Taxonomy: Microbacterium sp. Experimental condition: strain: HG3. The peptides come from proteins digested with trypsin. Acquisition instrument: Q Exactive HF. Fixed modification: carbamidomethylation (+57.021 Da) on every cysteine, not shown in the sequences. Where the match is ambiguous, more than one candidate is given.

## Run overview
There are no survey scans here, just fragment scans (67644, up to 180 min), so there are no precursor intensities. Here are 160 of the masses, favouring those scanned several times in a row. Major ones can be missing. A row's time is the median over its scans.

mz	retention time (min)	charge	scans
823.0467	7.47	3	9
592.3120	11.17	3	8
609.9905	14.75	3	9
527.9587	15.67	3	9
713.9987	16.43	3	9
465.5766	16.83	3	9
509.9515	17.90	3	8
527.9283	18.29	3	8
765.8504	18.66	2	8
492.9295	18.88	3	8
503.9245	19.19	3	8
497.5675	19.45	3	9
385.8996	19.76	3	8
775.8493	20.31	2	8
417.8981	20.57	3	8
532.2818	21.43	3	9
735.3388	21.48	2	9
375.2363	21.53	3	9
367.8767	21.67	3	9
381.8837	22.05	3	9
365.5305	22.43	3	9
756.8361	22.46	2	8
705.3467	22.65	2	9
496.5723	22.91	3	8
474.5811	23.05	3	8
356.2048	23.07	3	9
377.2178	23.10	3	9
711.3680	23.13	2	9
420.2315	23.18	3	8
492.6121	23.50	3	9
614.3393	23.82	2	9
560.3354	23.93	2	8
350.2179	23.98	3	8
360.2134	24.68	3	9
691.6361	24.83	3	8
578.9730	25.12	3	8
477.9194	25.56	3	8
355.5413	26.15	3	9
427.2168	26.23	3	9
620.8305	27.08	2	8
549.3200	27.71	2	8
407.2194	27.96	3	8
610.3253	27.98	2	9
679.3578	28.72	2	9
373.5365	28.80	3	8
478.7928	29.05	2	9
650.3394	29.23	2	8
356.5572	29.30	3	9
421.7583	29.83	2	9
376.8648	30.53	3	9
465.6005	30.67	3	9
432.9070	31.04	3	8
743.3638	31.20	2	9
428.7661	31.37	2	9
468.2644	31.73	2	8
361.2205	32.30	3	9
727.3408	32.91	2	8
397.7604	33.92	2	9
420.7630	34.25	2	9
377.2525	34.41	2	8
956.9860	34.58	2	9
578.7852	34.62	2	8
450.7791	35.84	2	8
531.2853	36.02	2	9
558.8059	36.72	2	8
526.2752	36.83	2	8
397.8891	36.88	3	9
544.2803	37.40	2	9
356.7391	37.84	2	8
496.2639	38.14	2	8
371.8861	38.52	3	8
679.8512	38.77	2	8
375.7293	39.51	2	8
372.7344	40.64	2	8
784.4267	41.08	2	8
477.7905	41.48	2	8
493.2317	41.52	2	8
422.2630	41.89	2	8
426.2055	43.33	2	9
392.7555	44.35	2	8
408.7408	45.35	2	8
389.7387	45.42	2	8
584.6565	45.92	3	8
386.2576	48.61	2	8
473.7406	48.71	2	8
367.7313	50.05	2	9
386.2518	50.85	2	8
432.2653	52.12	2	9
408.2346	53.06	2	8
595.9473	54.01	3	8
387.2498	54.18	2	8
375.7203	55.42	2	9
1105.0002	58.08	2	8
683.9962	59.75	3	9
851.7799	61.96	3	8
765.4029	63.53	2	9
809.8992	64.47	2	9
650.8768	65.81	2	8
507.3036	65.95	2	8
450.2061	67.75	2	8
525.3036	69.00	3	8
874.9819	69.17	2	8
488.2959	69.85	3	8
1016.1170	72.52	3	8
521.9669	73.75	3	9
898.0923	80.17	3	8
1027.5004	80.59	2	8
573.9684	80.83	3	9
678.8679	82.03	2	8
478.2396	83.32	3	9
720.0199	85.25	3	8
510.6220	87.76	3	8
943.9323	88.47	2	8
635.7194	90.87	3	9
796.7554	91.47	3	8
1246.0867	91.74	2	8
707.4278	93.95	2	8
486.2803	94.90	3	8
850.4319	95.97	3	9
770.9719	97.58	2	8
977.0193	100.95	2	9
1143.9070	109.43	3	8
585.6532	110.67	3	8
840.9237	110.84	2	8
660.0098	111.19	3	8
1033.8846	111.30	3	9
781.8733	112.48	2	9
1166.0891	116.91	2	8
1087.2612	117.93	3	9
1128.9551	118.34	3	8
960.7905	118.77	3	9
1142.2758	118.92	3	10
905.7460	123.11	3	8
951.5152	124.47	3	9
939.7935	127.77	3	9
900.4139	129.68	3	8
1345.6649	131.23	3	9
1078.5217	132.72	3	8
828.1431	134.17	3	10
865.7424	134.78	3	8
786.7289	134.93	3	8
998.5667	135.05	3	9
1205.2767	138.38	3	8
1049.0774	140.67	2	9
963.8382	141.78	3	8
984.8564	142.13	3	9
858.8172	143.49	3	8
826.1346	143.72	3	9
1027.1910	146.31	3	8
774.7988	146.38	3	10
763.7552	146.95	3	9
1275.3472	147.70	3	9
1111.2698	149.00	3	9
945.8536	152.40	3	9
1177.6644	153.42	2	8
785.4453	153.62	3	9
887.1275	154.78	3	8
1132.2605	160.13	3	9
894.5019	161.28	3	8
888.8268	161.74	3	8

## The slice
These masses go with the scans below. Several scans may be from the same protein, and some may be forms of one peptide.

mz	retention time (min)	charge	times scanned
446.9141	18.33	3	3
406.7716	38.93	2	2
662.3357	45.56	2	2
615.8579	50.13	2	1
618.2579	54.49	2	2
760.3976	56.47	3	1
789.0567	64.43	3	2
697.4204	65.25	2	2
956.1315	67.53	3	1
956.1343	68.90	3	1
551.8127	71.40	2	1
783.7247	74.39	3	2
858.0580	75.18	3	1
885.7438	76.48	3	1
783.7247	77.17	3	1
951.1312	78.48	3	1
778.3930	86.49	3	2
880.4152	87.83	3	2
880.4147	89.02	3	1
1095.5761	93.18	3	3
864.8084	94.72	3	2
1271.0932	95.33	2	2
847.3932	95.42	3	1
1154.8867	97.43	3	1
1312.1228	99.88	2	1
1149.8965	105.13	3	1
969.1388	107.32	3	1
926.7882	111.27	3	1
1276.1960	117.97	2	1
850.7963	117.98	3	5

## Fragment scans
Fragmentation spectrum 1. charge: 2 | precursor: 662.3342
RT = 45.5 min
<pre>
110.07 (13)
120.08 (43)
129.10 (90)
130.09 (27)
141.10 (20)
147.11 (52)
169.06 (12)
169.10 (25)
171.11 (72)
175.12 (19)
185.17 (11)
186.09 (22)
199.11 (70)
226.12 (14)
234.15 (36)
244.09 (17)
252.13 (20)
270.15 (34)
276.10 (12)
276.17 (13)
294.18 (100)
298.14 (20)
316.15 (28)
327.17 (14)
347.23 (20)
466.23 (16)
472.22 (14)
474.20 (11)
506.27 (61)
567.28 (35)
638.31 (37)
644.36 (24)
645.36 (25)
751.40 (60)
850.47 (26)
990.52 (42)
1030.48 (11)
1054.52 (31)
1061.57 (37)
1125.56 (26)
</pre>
Peak labels:
147.11  y1
294.18  y2
466.23  y4
567.28  y5
638.31  y6
751.40  y7
850.47  y8
1054.52  y10
1125.56  y11
199.11  b2
270.15  b3
327.17  b4
474.20  b5
1030.48  b11
129.10  y1-H2O
130.09  y1-NH3
276.17  y2-H2O
990.52  y10-CH4SO
1061.57  y11-CH4SO
252.13  b3-H2O
171.11  a2
141.10  int. PA-CO
169.10  int. PA
226.12  int. PAG
276.10  int. AGM(ox)
472.22  int. PAGM(ox)V
120.08  imm F
Candidate: TPAGM(ox)VLATGDFK
Assignment confidence: almost certain
Lower-ranked matches: none found

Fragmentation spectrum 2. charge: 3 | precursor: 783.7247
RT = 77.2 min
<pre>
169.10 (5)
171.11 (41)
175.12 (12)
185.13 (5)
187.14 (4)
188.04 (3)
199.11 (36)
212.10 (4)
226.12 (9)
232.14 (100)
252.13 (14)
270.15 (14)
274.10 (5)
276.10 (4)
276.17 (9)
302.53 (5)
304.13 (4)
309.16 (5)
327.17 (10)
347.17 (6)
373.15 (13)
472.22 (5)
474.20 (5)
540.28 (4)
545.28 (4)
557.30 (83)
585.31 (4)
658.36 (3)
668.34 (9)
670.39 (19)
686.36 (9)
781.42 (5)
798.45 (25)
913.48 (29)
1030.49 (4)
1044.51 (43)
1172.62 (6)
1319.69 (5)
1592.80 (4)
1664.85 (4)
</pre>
Compared with scan 1, the neutral mass is about 1025.50 Da heavier. The peaks in common include that scan's b2, b3, b4, b5 and b11. Shifted by that mass: scan 1's y1 to 1172.62 (y10 here), y2 to 1319.69 (y11 here).
Peak labels:
175.12  y1
232.14  y2
347.17  y3
557.30  y5
670.39  y6
798.45  y7
913.48  y8
1044.51  y9
1172.62  y10
1319.69  y11
199.11  b2
270.15  b3
327.17  b4
474.20  b5
686.36  b7
1030.49  b11
540.28  y5-NH3
781.42  y7-NH3
252.13  b3-H2O
309.16  b4-H2O
668.34  b7-H2O
171.11  a2
658.36  a7
169.10  int. PA
185.13  int. LA
226.12  int. PAG
274.10  int. TGD
276.10  int. AGM(ox)
276.17  int. FK
304.13  int. GM(ox)V
373.15  int. PAGM(ox)
472.22  int. PAGM(ox)V
585.31  int. PAGM(ox)VL
Candidate: TPAGM(ox)VLATGDFKMDQLPLDGR
Assignment confidence: almost certain
Lower-ranked matches: none found

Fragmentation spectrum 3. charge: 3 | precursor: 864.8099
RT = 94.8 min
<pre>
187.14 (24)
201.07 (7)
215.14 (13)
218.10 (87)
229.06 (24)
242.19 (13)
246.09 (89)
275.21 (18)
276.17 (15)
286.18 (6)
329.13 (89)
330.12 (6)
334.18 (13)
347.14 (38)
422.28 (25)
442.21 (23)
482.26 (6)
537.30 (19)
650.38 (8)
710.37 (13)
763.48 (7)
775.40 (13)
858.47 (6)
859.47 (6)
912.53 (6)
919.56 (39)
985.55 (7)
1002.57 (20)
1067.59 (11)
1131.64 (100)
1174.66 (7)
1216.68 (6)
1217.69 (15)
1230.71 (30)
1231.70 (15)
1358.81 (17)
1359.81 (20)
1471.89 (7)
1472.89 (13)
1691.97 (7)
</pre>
Peak labels:
275.21  y2
422.28  y3
537.30  y4
650.38  y5
763.48  y6
919.56  y8
1131.64  y10
1230.71  y11
1358.81  y12
1471.89  y13
1691.97  y15
246.09  b2
347.14  b3
229.06  b2-NH3
329.13  b3-H2O
442.21  b4-H2O
218.10  a2
187.14  int. TI-CO
215.14  int. TI
242.19  int. LK
276.17  int. FK
286.18  int. TIA
334.18  int. LGY
482.26  int. PDGVL
1359.81  y12 13C
Candidate: NMTIAEQLGYLKVPDGVLIDFKK
Assignment confidence: almost certain
Lower-ranked matches: none found

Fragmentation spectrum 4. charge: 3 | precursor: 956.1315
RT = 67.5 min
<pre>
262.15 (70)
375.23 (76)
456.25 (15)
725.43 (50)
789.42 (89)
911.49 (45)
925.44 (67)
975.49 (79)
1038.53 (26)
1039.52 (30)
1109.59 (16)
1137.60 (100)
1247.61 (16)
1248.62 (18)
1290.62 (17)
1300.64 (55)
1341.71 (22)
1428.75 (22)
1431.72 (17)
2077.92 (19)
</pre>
Peak labels:
262.15  y2
375.23  y3
789.42  y7
975.49  y9
1247.61  y12
456.25  b4
925.44  b8
1038.53  b9
1137.60  b10
1300.64  b11
1431.72  b12
2077.92  b19
725.43  y7-CH4SO
911.49  y9-CH4SO
1109.59  a10
1039.52  b9 13C
1248.62  y12 13C
Candidate: ARDLPDEQIVYMSTGSQGEPM(ox)AVLSR
Assignment confidence: highly likely
Lower-ranked matches: none found

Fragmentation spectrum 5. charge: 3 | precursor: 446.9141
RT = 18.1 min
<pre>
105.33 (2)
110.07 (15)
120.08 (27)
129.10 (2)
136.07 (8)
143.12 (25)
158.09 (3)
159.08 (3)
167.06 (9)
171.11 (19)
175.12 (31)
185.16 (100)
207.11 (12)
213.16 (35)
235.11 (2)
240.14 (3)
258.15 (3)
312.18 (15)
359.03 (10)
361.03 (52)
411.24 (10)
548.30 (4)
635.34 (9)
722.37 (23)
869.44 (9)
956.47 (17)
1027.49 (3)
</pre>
Peak labels:
175.12  y1
312.18  y2
411.24  y3
548.30  y4
635.34  y5
722.37  y6
869.44  y7
956.47  y8
1027.49  y9
213.16  b2
158.09  y1-NH3
185.16  a2
143.12  int. VA-CO
159.08  int. AS
171.11  int. VA
207.11  int. SF-CO
235.11  int. SF
240.14  int. VAS-H2O
258.15  int. VAS
110.07  imm H
120.08  imm F
Candidate: VIVASFSSHVHR
Assignment confidence: almost certain
Lower-ranked matches: none found

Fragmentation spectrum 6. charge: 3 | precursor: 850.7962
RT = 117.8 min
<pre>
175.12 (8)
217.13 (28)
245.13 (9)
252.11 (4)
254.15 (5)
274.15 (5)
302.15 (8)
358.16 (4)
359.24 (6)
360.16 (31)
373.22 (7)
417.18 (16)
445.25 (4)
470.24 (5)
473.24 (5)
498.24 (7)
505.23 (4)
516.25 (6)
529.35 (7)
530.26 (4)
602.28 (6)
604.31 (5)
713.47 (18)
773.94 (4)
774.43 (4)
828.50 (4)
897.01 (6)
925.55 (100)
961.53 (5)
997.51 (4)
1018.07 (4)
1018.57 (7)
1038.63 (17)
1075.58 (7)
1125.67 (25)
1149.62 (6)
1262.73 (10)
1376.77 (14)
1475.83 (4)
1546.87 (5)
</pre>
Peak labels:
175.12  y1
359.24  y3
529.35  y5
713.47  y7
828.50  y8
925.55  y9
1038.63  y10
1125.67  y11
1262.73  y12
1376.77  y13
1475.83  y14
1546.87  y15
773.94  y15(2+)
897.01  y17(2+)
961.53  y18(2+)
1018.07  y19(2+)
1075.58  y20(2+)
254.15  b3
516.25  b5
498.24  b5-H2O
217.13  int. PF-CO
245.13  int. PF
252.11  int. NH
302.15  int. GPF
358.16  int. DLE
360.16  int. PFD
417.18  int. GPFD
473.24  int. PFDL
505.23  int. FDLE
602.28  int. PFDLE
1018.57  y19(2+) 13C
Candidate: VGPFDLEFVAVNHSIPDALAVAIR
Assignment confidence: almost certain
Lower-ranked matches: none found

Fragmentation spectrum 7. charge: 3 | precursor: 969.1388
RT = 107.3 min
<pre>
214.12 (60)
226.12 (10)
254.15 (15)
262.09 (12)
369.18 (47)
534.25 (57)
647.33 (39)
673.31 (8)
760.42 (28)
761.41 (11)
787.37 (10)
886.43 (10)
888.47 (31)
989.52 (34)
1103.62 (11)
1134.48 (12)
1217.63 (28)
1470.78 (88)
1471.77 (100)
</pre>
Peak labels: none made
Candidate: unknown

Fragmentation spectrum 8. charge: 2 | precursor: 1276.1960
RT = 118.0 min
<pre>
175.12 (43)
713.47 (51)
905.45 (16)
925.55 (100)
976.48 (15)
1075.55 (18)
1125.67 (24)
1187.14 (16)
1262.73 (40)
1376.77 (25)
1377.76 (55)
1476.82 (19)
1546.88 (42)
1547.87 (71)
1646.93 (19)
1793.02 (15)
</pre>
Peak labels:
175.12  y1
713.47  y7
925.55  y9
1125.67  y11
1262.73  y12
1376.77  y13
1546.88  y15
1793.02  y17
905.45  b8
1075.55  b10
1377.76  y13 13C
Candidate: VGPFDLEFVAVNHSIPDALAVAIR selected as M+1
Assignment confidence: more likely than not
Lower-ranked matches: VGPFDLEFVAVN(deam)HSIPDALAVAIR (less likely)

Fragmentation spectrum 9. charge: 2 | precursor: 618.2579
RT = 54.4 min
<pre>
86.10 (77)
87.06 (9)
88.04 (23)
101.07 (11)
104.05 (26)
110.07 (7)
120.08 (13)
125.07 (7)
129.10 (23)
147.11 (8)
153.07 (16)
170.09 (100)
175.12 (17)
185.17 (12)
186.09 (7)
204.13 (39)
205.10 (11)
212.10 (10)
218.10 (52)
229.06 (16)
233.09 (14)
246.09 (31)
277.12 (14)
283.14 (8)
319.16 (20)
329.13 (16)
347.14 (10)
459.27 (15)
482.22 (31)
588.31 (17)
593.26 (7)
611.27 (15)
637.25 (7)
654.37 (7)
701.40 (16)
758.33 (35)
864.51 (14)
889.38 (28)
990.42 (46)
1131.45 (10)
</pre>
Peak labels:
147.11  y1
204.13  y2
319.16  y3
482.22  y4
611.27  y5
758.33  y6
889.38  y7
990.42  y8
246.09  b2
347.14  b3
129.10  y1-H2O
593.26  y5-H2O
229.06  b2-NH3
329.13  b3-H2O
87.06  a1
218.10  a2
205.10  int. MT-CO
233.09  int. MT
277.12  int. FE
88.04  imm D
104.05  imm M
120.08  imm F
Candidate: NMTMFEYDGK
Assignment confidence: almost certain
Lower-ranked matches: none found

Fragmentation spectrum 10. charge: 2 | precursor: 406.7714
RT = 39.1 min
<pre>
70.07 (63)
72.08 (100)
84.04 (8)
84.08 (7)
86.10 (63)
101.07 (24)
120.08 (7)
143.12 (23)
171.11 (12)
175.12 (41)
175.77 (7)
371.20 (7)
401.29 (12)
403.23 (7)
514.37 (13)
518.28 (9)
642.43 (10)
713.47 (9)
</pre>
Peak labels:
175.12  y1
401.29  y3
514.37  y4
642.43  y5
713.47  y6
171.11  b2
143.12  a2
72.08  imm V
84.04  imm Q-NH3
86.10  imm L/I
101.07  imm Q
Candidate: VAQLLIR
Assignment confidence: more likely than not
Lower-ranked matches: VAQIILR (less likely)

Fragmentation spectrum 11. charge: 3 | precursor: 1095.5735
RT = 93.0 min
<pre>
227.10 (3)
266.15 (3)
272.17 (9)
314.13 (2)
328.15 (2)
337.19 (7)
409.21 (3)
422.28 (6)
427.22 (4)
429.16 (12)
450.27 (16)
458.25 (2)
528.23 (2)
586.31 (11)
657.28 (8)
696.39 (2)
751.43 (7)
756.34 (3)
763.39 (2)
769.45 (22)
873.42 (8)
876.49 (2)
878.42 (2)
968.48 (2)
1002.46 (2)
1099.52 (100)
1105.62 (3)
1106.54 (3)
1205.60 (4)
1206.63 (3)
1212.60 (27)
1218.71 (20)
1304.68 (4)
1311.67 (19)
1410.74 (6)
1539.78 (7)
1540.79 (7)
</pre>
Peak labels:
272.17  y2
458.25  y3
586.31  y4
873.42  y7
1002.46  y8
1099.52  y9
1212.60  y10
1311.67  y11
1410.74  y12
1539.78  y13
769.45  b7
1105.62  b11
1218.71  b12
422.28  b4-H2O
751.43  b7-H2O
227.10  int. PE
266.15  int. PPA
314.13  int. PTD
328.15  int. PET
337.19  int. PPAA
427.22  int. PETV
429.16  int. PTDD
450.27  int. PPAAI
657.28  int. PTDDVE
1540.79  y13 13C
Candidate: TKIPETVPPAAIPTDDVEVVLPEATDQWPR
Assignment confidence: highly likely
Lower-ranked matches: none found

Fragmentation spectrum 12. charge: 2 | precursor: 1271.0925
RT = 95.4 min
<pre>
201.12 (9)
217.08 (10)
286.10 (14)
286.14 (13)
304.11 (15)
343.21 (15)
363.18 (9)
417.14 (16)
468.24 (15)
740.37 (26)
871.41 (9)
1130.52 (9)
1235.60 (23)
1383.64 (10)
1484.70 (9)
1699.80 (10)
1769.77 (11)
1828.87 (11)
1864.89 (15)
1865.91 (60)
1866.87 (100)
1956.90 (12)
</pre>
Peak labels:
343.21  y3
740.37  y7
871.41  y8
1130.52  y10
1864.89  y16
217.08  b2
304.11  b3
286.10  b3-H2O
417.14  b4-H2O
1865.91  y16 13C
Candidate: SESMLQPPYYLTMQMPGQDAPR selected as M+1
Assignment confidence: highly likely
Lower-ranked matches: none found

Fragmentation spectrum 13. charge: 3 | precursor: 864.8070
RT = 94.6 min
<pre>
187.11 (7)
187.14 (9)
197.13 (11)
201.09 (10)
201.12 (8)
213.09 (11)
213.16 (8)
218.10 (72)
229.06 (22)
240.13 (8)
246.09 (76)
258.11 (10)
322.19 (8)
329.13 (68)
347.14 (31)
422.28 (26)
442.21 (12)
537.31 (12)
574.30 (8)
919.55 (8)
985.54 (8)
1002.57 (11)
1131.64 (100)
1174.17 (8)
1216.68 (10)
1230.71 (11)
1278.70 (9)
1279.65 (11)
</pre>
The same precursor as scan 3 and at about the same time. Shared peaks include scan 3's b2, b3, y3, y4, y8, y10 and y11.
Peak labels:
422.28  y3
537.31  y4
919.55  y8
1131.64  y10
1230.71  y11
1174.17  y21(2+)
246.09  b2
347.14  b3
229.06  b2-NH3
329.13  b3-H2O
442.21  b4-H2O
218.10  a2
197.13  int. VP
201.09  int. AE
213.09  int. PD
213.16  int. VL
258.11  int. EQ
Candidate: NMTIAEQLGYLKVPDGVLIDFKK
Assignment confidence: highly likely
Lower-ranked matches: none found

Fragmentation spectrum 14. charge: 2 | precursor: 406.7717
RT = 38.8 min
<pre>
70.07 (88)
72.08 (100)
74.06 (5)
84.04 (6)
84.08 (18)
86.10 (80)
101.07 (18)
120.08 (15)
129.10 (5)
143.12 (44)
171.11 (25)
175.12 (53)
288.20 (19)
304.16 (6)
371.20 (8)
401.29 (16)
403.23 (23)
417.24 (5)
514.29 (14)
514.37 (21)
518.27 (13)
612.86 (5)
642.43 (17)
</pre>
Peak labels:
175.12  y1
288.20  y2
401.29  y3
514.37  y4
642.43  y5
171.11  b2
143.12  a2
72.08  imm V
84.04  imm Q-NH3
86.10  imm L/I
101.07  imm Q
Candidate: VAQLLIR
Assignment confidence: more likely than not
Lower-ranked matches: VAQIILR (less likely)

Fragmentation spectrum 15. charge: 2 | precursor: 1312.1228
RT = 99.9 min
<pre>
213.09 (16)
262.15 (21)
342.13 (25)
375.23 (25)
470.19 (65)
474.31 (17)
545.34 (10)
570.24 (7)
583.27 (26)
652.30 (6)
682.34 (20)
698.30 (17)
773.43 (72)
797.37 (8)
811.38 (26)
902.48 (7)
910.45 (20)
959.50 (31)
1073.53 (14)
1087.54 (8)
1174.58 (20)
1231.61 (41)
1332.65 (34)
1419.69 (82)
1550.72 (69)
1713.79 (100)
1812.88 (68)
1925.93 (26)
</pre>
Peak labels:
262.15  y2
375.23  y3
474.31  y4
545.34  y5
773.43  y7
902.48  y8
959.50  y9
1087.54  y10
1174.58  y11
1231.61  y12
1332.65  y13
1419.69  y14
1550.72  y15
1713.79  y16
1812.88  y17
1925.93  y18
570.24  b5
698.30  b6
811.38  b7
910.45  b8
1073.53  b9
213.09  int. PD
342.13  int. PDE
470.19  int. PDEQ
583.27  int. PDEQI
682.34  int. PDEQIV
Candidate: DLPDEQIVYMSTGSQGEPMAVLSR
Assignment confidence: almost certain
Lower-ranked matches: none found

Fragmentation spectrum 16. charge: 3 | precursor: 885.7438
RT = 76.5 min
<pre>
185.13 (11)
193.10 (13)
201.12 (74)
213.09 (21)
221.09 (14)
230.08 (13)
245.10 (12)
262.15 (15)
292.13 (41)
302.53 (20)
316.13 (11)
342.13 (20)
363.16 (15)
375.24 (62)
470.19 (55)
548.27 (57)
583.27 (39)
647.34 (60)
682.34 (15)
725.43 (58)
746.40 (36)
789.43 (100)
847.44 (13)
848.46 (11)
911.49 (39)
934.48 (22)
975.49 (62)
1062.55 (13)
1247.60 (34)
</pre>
Compared with scan 4, this peptide measures about 211.16 Da lighter. Shared peaks include scan 4's y2, y3, y7, y9 and y12.
Peak labels:
262.15  y2
375.24  y3
789.43  y7
975.49  y9
1247.60  y12
725.43  y7-CH4SO
911.49  y9-CH4SO
201.12  a2
316.13  int. PM(ox)A
342.13  int. PDE
470.19  int. PDEQ
583.27  int. PDEQI
682.34  int. PDEQIV
Candidate: DLPDEQIVYM(ox)STGSQGEPM(ox)AVLSR
Assignment confidence: about even
Lower-ranked matches: none found
Likely co-fragmented peptide: GYAAIGNVSIIGSSGEDGASTVVGADSAK (3+, m/z 885.10): b2 221.09, b3 292.13, b4 363.16, y6 548.27, y8 746.40, y10 934.48, y12 1062.55

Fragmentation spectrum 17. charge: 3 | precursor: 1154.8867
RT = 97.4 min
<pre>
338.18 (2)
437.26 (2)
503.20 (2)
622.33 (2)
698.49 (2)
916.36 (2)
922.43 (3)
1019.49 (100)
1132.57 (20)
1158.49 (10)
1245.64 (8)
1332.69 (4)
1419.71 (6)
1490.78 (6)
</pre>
Peak labels:
338.18  y2
437.26  y3
622.33  y5
922.43  y8
1019.49  y9
1132.57  y10
1245.64  y11
1332.69  y12
1419.71  y13
1490.78  y14
916.36  b8
1158.49  b10
Candidate: M(ox)ANM(ox)DHAIEISEGDTVILASSLIPGNENAVYR
Assignment confidence: highly likely
Lower-ranked matches: none found

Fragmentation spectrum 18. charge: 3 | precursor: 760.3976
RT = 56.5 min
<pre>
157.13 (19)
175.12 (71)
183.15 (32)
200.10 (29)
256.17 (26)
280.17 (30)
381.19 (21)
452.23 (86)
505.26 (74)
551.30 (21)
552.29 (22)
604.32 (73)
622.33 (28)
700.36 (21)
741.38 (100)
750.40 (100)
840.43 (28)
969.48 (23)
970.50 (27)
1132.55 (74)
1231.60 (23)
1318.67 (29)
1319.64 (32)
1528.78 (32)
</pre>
Peak labels:
175.12  y1
505.26  y4
604.32  y5
741.38  y6
840.43  y7
969.48  y8
1132.55  y9
1318.67  y11
1528.78  y13
381.19  b4
452.23  b5
551.30  b6
622.33  b7
750.40  b8
200.10  int. AQ
Candidate: AATHAVAQPLSVYEVHVGSWR selected as M+1
Assignment confidence: almost certain
Lower-ranked matches: none found

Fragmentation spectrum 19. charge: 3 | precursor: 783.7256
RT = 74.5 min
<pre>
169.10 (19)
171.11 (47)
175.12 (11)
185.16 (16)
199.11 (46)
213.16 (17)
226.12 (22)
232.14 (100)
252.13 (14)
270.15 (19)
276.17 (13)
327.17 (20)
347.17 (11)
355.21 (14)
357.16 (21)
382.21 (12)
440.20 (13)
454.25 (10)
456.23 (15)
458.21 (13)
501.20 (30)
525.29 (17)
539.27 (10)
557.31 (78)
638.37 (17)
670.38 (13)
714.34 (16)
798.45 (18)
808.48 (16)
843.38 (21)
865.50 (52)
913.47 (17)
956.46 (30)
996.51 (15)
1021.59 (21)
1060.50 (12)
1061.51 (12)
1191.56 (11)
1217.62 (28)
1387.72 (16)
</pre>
Same precursor as scan 2, but 3 min earlier. A modification may sit on another residue here, which would move the fragments between the two sites. Shared peaks include scan 2's b4, y1, y2, y3, y5, y6, y7 and y8.
Peak labels:
175.12  y1
232.14  y2
347.17  y3
557.31  y5
670.38  y6
798.45  y7
913.47  y8
1060.50  y9
199.11  b2
270.15  b3
327.17  b4
458.21  b5
996.51  y9-CH4SO
252.13  b3-H2O
440.20  b5-H2O
539.27  b6-H2O
171.11  a2
169.10  int. PA
185.16  int. VL-CO
213.16  int. VL
226.12  int. PAG
276.17  int. FK
357.16  int. PAGM
456.23  int. PAGMV
1061.51  y9 13C
Candidate: TPAGMVLATGDFKM(ox)DQLPLDGR
Assignment confidence: almost certain
Lower-ranked matches: none found

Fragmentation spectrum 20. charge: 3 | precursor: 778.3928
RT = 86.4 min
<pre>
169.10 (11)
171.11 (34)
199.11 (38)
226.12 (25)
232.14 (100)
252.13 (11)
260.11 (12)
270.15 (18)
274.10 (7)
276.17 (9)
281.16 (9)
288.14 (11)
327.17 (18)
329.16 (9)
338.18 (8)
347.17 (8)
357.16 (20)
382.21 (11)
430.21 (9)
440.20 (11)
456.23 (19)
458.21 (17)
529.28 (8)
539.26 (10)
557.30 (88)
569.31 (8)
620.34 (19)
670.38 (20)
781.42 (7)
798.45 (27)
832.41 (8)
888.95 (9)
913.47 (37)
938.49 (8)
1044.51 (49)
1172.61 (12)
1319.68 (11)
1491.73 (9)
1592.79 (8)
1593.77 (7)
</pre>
Against scan 2, this peptide measures about 16.00 Da lighter. Shared peaks include that scan's y3, y5, y6, y7, y8, y9, y10 and y11. Moved by the same mass: scan 2's b5 to 458.21.
Peak labels:
232.14  y2
347.17  y3
557.30  y5
670.38  y6
798.45  y7
913.47  y8
1044.51  y9
1172.61  y10
1319.68  y11
1491.73  y13
938.49  y17(2+)
199.11  b2
270.15  b3
327.17  b4
458.21  b5
781.42  y7-NH3
252.13  b3-H2O
440.20  b5-H2O
539.26  b6-H2O
171.11  a2
430.21  a5
169.10  int. PA
226.12  int. PAG
260.11  int. AGM
274.10  int. TGD
276.17  int. FK
288.14  int. GMV
357.16  int. PAGM
456.23  int. PAGMV
569.31  int. PAGMVL
Candidate: TPAGMVLATGDFKMDQLPLDGR
Assignment confidence: almost certain
Lower-ranked matches: none found

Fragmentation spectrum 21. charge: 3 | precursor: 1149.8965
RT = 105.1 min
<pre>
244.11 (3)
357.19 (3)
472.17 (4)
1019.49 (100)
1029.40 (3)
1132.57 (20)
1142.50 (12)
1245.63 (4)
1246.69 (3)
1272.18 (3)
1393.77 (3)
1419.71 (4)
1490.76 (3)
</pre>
Peak labels:
1019.49  y9
1132.57  y10
1419.71  y13
1490.76  y14
1029.40  b9
1142.50  b10
Candidate: MANM(ox)DHAIEISEGDTVILASSLIPGNENAVYR selected as M+1
Assignment confidence: less likely
Lower-ranked matches: M(ox)ANMDHAIEISEGDTVILASSLIPGNENAVYR selected as M+1 (less likely)

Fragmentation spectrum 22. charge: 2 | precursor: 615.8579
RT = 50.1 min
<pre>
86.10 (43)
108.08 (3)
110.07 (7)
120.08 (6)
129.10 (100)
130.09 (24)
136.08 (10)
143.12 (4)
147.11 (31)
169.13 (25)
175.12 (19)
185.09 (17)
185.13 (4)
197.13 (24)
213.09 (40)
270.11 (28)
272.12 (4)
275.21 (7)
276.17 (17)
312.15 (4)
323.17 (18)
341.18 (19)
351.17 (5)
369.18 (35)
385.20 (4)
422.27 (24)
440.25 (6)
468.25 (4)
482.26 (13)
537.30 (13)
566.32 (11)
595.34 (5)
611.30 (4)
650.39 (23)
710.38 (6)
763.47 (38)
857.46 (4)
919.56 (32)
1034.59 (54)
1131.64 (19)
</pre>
Relative to scan 13, the neutral mass is about 1361.70 Da lighter. The peaks in common include that scan's y3, y4, y8 and y10.
Peak labels:
147.11  y1
275.21  y2
422.27  y3
537.30  y4
650.39  y5
763.47  y6
919.56  y8
1034.59  y9
1131.64  y10
566.32  y10(2+)
197.13  b2
312.15  b3
369.18  b4
468.25  b5
129.10  y1-H2O
130.09  y1-NH3
351.17  b4-H2O
169.13  a2
341.18  a4
440.25  a5
185.09  int. PD-CO
213.09  int. PD
270.11  int. PDG
272.12  int. DGV
276.17  int. FK
385.20  int. DGVL
482.26  int. PDGVL
595.34  int. PDGVLI
86.10  imm L/I
120.08  imm F
Candidate: VPDGVLIDFKK
Assignment confidence: almost certain
Lower-ranked matches: none found

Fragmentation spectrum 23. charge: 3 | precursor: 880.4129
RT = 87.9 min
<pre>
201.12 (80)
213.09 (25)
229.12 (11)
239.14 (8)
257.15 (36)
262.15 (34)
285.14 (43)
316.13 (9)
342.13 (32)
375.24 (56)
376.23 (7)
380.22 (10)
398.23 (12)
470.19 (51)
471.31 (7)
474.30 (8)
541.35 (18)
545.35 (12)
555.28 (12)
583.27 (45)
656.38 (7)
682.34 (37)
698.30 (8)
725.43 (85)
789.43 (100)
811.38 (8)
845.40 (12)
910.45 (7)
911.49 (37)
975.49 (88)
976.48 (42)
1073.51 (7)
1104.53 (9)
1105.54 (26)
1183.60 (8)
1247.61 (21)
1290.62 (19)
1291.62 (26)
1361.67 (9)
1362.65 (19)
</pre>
Compared with scan 15, this peptide measures about 15.99 Da heavier. The peaks in common include scan 15's b6, b7, b8, b9, y2, y3, y4 and y5. Shifted by that mass: scan 15's y7 to 789.43, y9 to 975.49, y12 to 1247.61.
Peak labels:
262.15  y2
375.24  y3
474.30  y4
545.35  y5
789.43  y7
975.49  y9
1247.61  y12
229.12  b2
698.30  b6
811.38  b7
910.45  b8
1073.51  b9
725.43  y7-CH4SO
911.49  y9-CH4SO
1183.60  y12-CH4SO
201.12  a2
213.09  int. PD
316.13  int. PM(ox)A
342.13  int. PDE
470.19  int. PDEQ
583.27  int. PDEQI
682.34  int. PDEQIV
Candidate: DLPDEQIVYMSTGSQGEPM(ox)AVLSR
Assignment confidence: almost certain
Lower-ranked matches: none found

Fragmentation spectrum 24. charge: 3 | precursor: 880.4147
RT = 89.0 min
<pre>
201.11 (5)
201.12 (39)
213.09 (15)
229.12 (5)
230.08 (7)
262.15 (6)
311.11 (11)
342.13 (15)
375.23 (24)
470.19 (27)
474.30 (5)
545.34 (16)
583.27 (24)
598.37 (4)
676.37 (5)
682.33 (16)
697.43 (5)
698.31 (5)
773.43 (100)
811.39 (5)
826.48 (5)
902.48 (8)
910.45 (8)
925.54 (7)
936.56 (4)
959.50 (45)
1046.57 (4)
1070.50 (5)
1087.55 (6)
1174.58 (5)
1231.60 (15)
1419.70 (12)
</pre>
Same precursor as scan 23. A modification may sit on another residue here, which would move the fragments between the two sites. Shared peaks include that scan's b2, b6, b7, b8, y2, y3, y4 and y5.
Peak labels:
262.15  y2
375.23  y3
474.30  y4
545.34  y5
676.37  y6
773.43  y7
902.48  y8
959.50  y9
1087.55  y10
1174.58  y11
1231.60  y12
1419.70  y14
229.12  b2
698.31  b6
811.39  b7
910.45  b8
201.12  a2
213.09  int. PD
311.11  int. YM(ox)
342.13  int. PDE
470.19  int. PDEQ
583.27  int. PDEQI
Candidate: DLPDEQIVYM(ox)STGSQGEPMAVLSR
Assignment confidence: almost certain
Lower-ranked matches: none found

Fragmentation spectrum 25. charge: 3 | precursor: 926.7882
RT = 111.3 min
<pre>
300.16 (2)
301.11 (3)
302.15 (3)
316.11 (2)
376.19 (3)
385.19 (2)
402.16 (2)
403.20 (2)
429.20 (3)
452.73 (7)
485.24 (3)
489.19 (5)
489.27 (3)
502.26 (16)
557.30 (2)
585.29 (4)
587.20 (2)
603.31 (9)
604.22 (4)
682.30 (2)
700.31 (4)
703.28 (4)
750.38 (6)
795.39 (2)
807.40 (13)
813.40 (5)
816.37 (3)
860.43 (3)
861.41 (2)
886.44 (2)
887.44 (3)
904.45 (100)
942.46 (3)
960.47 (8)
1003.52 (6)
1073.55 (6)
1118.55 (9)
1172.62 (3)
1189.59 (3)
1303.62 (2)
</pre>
Peak labels:
502.26  y4
603.31  y5
750.38  y6
807.40  y7
904.45  y8
452.73  y8(2+)
1003.52  y9
1118.55  y10
1189.59  y11
1303.62  y12
300.16  b3
429.20  b4
585.29  b6
700.31  b7
813.40  b8
960.47  b9
1073.55  b10
1172.62  b11
485.24  y4-NH3
886.44  y8-H2O
682.30  b7-H2O
795.39  b8-H2O
942.46  b9-H2O
301.11  int. NAD
302.15  int. PGF
316.11  int. GEE
376.19  int. DLF
402.16  int. TNAD
403.20  int. PGFT
489.27  int. DLFL
Candidate: LGEEGVDLFLVDSTNADVPGFTPTER
Assignment confidence: almost certain
Lower-ranked matches: none found

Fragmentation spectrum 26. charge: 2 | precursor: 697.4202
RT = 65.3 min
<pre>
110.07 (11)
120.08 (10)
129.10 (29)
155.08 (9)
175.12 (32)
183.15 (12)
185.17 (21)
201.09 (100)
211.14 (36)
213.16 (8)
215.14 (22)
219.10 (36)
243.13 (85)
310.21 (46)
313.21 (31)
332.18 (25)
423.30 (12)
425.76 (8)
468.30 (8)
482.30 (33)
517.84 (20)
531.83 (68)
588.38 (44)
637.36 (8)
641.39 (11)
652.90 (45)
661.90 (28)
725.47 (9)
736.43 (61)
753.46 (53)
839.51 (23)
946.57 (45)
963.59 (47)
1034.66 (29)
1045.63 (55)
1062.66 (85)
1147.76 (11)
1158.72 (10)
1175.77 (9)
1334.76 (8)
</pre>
Peak labels:
219.10  y2
332.18  y3
641.39  y6
313.21  b2
753.46  b6
425.76  b7(2+)
963.59  b8
482.30  b8(2+)
1062.66  b9
531.83  b9(2+)
588.38  b10(2+)
652.90  b11(2+)
201.09  y2-H2O
637.36  b5-NH3
736.43  b6-NH3
946.57  b8-NH3
1045.63  b9-NH3
1158.72  b10-NH3
725.47  a6
1034.66  a9
183.15  int. PL-CO
185.17  int. IV-CO
211.14  int. PL
213.16  int. IV
215.14  int. IE-CO
243.13  int. IE
310.21  int. IVP
423.30  int. IVPL
Candidate: RRPMIVPLVIEA
Assignment confidence: almost certain
Lower-ranked matches: none found

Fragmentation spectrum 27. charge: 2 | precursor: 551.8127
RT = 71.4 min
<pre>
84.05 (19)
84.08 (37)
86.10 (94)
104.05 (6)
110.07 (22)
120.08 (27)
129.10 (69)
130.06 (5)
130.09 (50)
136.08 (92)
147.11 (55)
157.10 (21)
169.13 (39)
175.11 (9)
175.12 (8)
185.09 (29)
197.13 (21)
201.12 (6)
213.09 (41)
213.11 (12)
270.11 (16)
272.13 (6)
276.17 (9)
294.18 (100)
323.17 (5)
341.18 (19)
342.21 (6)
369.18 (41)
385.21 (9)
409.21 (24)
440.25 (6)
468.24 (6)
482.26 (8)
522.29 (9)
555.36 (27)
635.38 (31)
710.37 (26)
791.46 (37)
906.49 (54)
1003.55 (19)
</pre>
Against scan 22, the neutral mass is about 128.09 Da lighter. Shared peaks include that scan's b2, b4 and y1. Moved by the same mass: scan 22's y3 to 294.18 (y2 here), y4 to 409.21 (y3 here), y5 to 522.29 (y4 here), y6 to 635.38 (y5 here), y8 to 791.46 (y7 here).
Peak labels:
147.11  y1
294.18  y2
409.21  y3
522.29  y4
635.38  y5
791.46  y7
906.49  y8
1003.55  y9
197.13  b2
369.18  b4
129.10  y1-H2O
130.09  y1-NH3
276.17  y2-H2O
169.13  a2
341.18  a4
157.10  int. GV
185.09  int. PD-CO
213.09  int. PD
270.11  int. PDG
272.13  int. DGV
385.21  int. DGVL
482.26  int. PDGVL
84.08  imm K-NH3
86.10  imm L/I
120.08  imm F
Candidate: VPDGVLIDFK
Assignment confidence: almost certain
Lower-ranked matches: none found

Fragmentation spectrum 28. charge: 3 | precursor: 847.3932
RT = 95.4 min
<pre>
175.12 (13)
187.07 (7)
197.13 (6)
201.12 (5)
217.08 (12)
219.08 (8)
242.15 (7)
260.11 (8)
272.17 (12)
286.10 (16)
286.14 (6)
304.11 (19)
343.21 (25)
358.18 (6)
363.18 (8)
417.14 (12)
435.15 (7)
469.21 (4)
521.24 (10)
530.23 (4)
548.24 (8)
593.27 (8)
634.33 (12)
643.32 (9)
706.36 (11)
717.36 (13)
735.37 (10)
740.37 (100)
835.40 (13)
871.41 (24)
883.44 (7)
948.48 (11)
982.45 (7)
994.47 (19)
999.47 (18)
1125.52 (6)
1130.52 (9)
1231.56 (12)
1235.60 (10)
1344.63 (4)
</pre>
Peak labels:
175.12  y1
272.17  y2
343.21  y3
643.32  y6
740.37  y7
871.41  y8
999.47  y9
1130.52  y10
1231.56  y11
1344.63  y12
217.08  b2
304.11  b3
435.15  b4
548.24  b5
982.45  y9-NH3
286.10  b3-H2O
417.14  b4-H2O
530.23  b5-H2O
219.08  int. SM
242.15  int. LQ
260.11  int. MQ
358.18  int. PPY
469.21  int. PGQDA
521.24  int. PPYY
634.33  int. PPYYL
735.37  int. PPYYLT
Candidate: SESMLQPPYYLTMQMPGQDAPR
Assignment confidence: almost certain
Lower-ranked matches: none found
Likely co-fragmented peptide: EGVVTVEESQTFGTELELTEGMR (3+, m/z 847.73): b2 187.07, b3 286.14, y3 363.18, y5 593.27, y6 706.36, y7 835.40, y8 948.48, y11 1235.60

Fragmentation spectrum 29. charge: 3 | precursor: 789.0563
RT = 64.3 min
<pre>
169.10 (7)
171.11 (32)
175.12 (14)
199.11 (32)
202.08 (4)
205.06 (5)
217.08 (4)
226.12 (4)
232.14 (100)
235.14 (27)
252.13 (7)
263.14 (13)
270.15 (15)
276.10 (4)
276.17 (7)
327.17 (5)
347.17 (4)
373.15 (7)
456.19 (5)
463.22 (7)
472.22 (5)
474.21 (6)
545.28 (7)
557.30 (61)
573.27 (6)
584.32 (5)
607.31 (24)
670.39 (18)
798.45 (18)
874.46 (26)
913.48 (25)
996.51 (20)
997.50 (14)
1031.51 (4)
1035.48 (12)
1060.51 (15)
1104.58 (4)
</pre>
Relative to scan 19, the neutral mass is about 15.99 Da heavier. Shared peaks include that scan's y1, y2, y3, y5, y6, y7, y8 and y9. Moved by the same mass: that scan's b5 to 474.21.
Peak labels:
175.12  y1
232.14  y2
347.17  y3
557.30  y5
670.39  y6
798.45  y7
913.48  y8
1060.51  y9
199.11  b2
270.15  b3
327.17  b4
474.21  b5
573.27  b6
996.51  y9-CH4SO
252.13  b3-H2O
456.19  b5-H2O
171.11  a2
545.28  a6
169.10  int. PA
205.06  int. GM(ox)
226.12  int. PAG
276.10  int. AGM(ox)
276.17  int. FK
373.15  int. PAGM(ox)
472.22  int. PAGM(ox)V
Candidate: TPAGM(ox)VLATGDFKM(ox)DQLPLDGR
Assignment confidence: almost certain
Lower-ranked matches: none found

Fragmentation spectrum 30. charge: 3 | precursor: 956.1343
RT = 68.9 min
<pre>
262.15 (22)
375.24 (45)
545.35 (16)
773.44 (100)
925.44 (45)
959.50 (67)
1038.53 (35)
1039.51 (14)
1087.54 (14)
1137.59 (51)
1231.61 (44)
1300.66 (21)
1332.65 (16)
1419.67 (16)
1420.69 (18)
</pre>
The same precursor as scan 4. A modification may sit on another residue here, which would move the fragments between the two sites. Recurring here: that scan's b8, b9, b10, b11, y2 and y3.
Peak labels:
262.15  y2
375.24  y3
545.35  y5
773.44  y7
959.50  y9
1087.54  y10
1231.61  y12
1332.65  y13
1419.67  y14
925.44  b8
1038.53  b9
1137.59  b10
1300.66  b11
1420.69  y14 13C
Candidate: ARDLPDEQIVYM(ox)STGSQGEPMAVLSR
Assignment confidence: highly likely
Lower-ranked matches: none found

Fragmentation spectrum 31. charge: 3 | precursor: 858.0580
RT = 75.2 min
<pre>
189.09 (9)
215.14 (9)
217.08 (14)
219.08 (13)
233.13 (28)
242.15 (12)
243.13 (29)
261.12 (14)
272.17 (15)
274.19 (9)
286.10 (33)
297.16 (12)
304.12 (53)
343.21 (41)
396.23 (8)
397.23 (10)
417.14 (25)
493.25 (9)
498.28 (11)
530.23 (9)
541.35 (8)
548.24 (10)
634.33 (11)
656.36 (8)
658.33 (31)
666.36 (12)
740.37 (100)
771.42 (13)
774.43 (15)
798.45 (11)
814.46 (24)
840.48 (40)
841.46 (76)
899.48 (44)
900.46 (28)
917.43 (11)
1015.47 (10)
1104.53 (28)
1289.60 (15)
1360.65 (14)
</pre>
Relative to scan 28, the neutral mass is about 31.99 Da heavier. The peaks in common include scan 28's b2, b3, b5, y2, y3 and y7.
Peak labels:
272.17  y2
343.21  y3
740.37  y7
1015.47  y9
217.08  b2
304.12  b3
548.24  b5
286.10  b3-H2O
417.14  b4-H2O
530.23  b5-H2O
189.09  a2
Candidate: SESMLQPPYYLTM(ox)QM(ox)PGQDAPR
Assignment confidence: highly likely
Lower-ranked matches: none found

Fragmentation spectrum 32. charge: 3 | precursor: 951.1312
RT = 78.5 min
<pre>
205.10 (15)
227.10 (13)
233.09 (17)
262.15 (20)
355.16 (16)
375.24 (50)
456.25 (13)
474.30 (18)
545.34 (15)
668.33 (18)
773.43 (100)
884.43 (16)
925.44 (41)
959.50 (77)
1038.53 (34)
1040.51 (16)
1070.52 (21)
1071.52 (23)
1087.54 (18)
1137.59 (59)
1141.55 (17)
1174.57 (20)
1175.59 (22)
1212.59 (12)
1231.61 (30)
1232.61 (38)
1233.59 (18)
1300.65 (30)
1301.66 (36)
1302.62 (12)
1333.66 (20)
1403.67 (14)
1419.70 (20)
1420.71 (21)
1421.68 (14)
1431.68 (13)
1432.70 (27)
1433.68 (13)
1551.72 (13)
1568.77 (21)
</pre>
Peak labels:
262.15  y2
375.24  y3
474.30  y4
545.34  y5
773.43  y7
959.50  y9
1087.54  y10
1174.57  y11
1231.61  y12
1419.70  y14
456.25  b4
668.33  b6
925.44  b8
1038.53  b9
1137.59  b10
1300.65  b11
1431.68  b12
1070.52  y10-NH3
227.10  int. EP
1071.52  y10-NH3 13C
1232.61  y12 13C
1301.66  b11 13C
1420.71  y14 13C
Candidate: ARDLPDEQIVYMSTGSQGEPMAVLSR selected as M+1
Assignment confidence: almost certain
Lower-ranked matches: none found

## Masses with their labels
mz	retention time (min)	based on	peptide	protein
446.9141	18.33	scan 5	VIVASFSSHVHR	Ribonuclease J (A0ACD4B1R2)
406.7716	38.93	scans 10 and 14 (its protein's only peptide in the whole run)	VAQLLIR (I or L uncertain)	Major facilitator superfamily (MFS) profile domain-containing protein (A0A2T7WL76) (rests on one peptide)
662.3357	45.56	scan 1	TPAGM(ox)VLATGDFK	Ribonuclease J (A0ACD4B1R2)
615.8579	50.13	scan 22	VPDGVLIDFKK	Ribonuclease J (A0ACD4B1R2)
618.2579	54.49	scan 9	NMTMFEYDGK	Ribonuclease J (A0ACD4B1R2)
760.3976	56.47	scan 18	AATHAVAQPLSVYEVHVGSWR selected as M+1	-
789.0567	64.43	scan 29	TPAGM(ox)VLATGDFKM(ox)DQLPLDGR	Ribonuclease J (A0ACD4B1R2)
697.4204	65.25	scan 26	RRPMIVPLVIEA	Ribonuclease J (A0ACD4B1R2)
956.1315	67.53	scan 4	ARDLPDEQIVYMSTGSQGEPM(ox)AVLSR	Ribonuclease J (A0ACD4B1R2)
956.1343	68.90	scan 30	ARDLPDEQIVYM(ox)STGSQGEPMAVLSR	Ribonuclease J (A0ACD4B1R2)
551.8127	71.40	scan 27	VPDGVLIDFK	Ribonuclease J (A0ACD4B1R2)
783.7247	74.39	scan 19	TPAGMVLATGDFKM(ox)DQLPLDGR	Ribonuclease J (A0ACD4B1R2)
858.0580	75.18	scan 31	SESMLQPPYYLTM(ox)QM(ox)PGQDAPR	-
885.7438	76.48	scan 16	DLPDEQIVYM(ox)STGSQGEPM(ox)AVLSR (uncertain)	Ribonuclease J (A0ACD4B1R2), if the peptide is right
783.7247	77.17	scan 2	TPAGM(ox)VLATGDFKMDQLPLDGR	Ribonuclease J (A0ACD4B1R2)
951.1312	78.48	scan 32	ARDLPDEQIVYMSTGSQGEPMAVLSR selected as M+1	Ribonuclease J (A0ACD4B1R2)
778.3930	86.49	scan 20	TPAGMVLATGDFKMDQLPLDGR	Ribonuclease J (A0ACD4B1R2)
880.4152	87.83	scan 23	DLPDEQIVYMSTGSQGEPM(ox)AVLSR	Ribonuclease J (A0ACD4B1R2)
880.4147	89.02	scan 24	DLPDEQIVYM(ox)STGSQGEPMAVLSR	Ribonuclease J (A0ACD4B1R2)
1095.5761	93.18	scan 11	TKIPETVPPAAIPTDDVEVVLPEATDQWPR	-
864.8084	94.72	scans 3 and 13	NMTIAEQLGYLKVPDGVLIDFKK	Ribonuclease J (A0ACD4B1R2)
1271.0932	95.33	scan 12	SESMLQPPYYLTMQMPGQDAPR selected as M+1	-
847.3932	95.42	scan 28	SESMLQPPYYLTMQMPGQDAPR	-
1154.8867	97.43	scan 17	M(ox)ANM(ox)DHAIEISEGDTVILASSLIPGNENAVYR	Ribonuclease J (A0ACD4B1R2)
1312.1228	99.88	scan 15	DLPDEQIVYMSTGSQGEPMAVLSR	Ribonuclease J (A0ACD4B1R2)
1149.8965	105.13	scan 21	MANM(ox)DHAIEISEGDTVILASSLIPGNENAVYR selected as M+1 (only a guess)	Ribonuclease J (A0ACD4B1R2), if the peptide is right
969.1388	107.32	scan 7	unknown	-
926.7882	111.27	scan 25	LGEEGVDLFLVDSTNADVPGFTPTER	Ribonuclease J (A0ACD4B1R2)
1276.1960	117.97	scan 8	VGPFDLEFVAVNHSIPDALAVAIR selected as M+1 (uncertain)	Ribonuclease J (A0ACD4B1R2)
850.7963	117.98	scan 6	VGPFDLEFVAVNHSIPDALAVAIR	Ribonuclease J (A0ACD4B1R2)

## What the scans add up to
- Scans 1, 2, 3, 4, 5, 6, 8, 9, 13, 15, 17, 19, 20, 22, 23, 24, 25, 26, 27, 29, 30 and 32: 13 peptides of Ribonuclease J (NMQ05_10300, A0ACD4B1R2, Microbacterium maritypicum). These scans cover residues 30-39, 136-181, 191-216, 233-244, 269-349 and 547-558 of its 558 residues. Scans 16 and 21 may belong here too.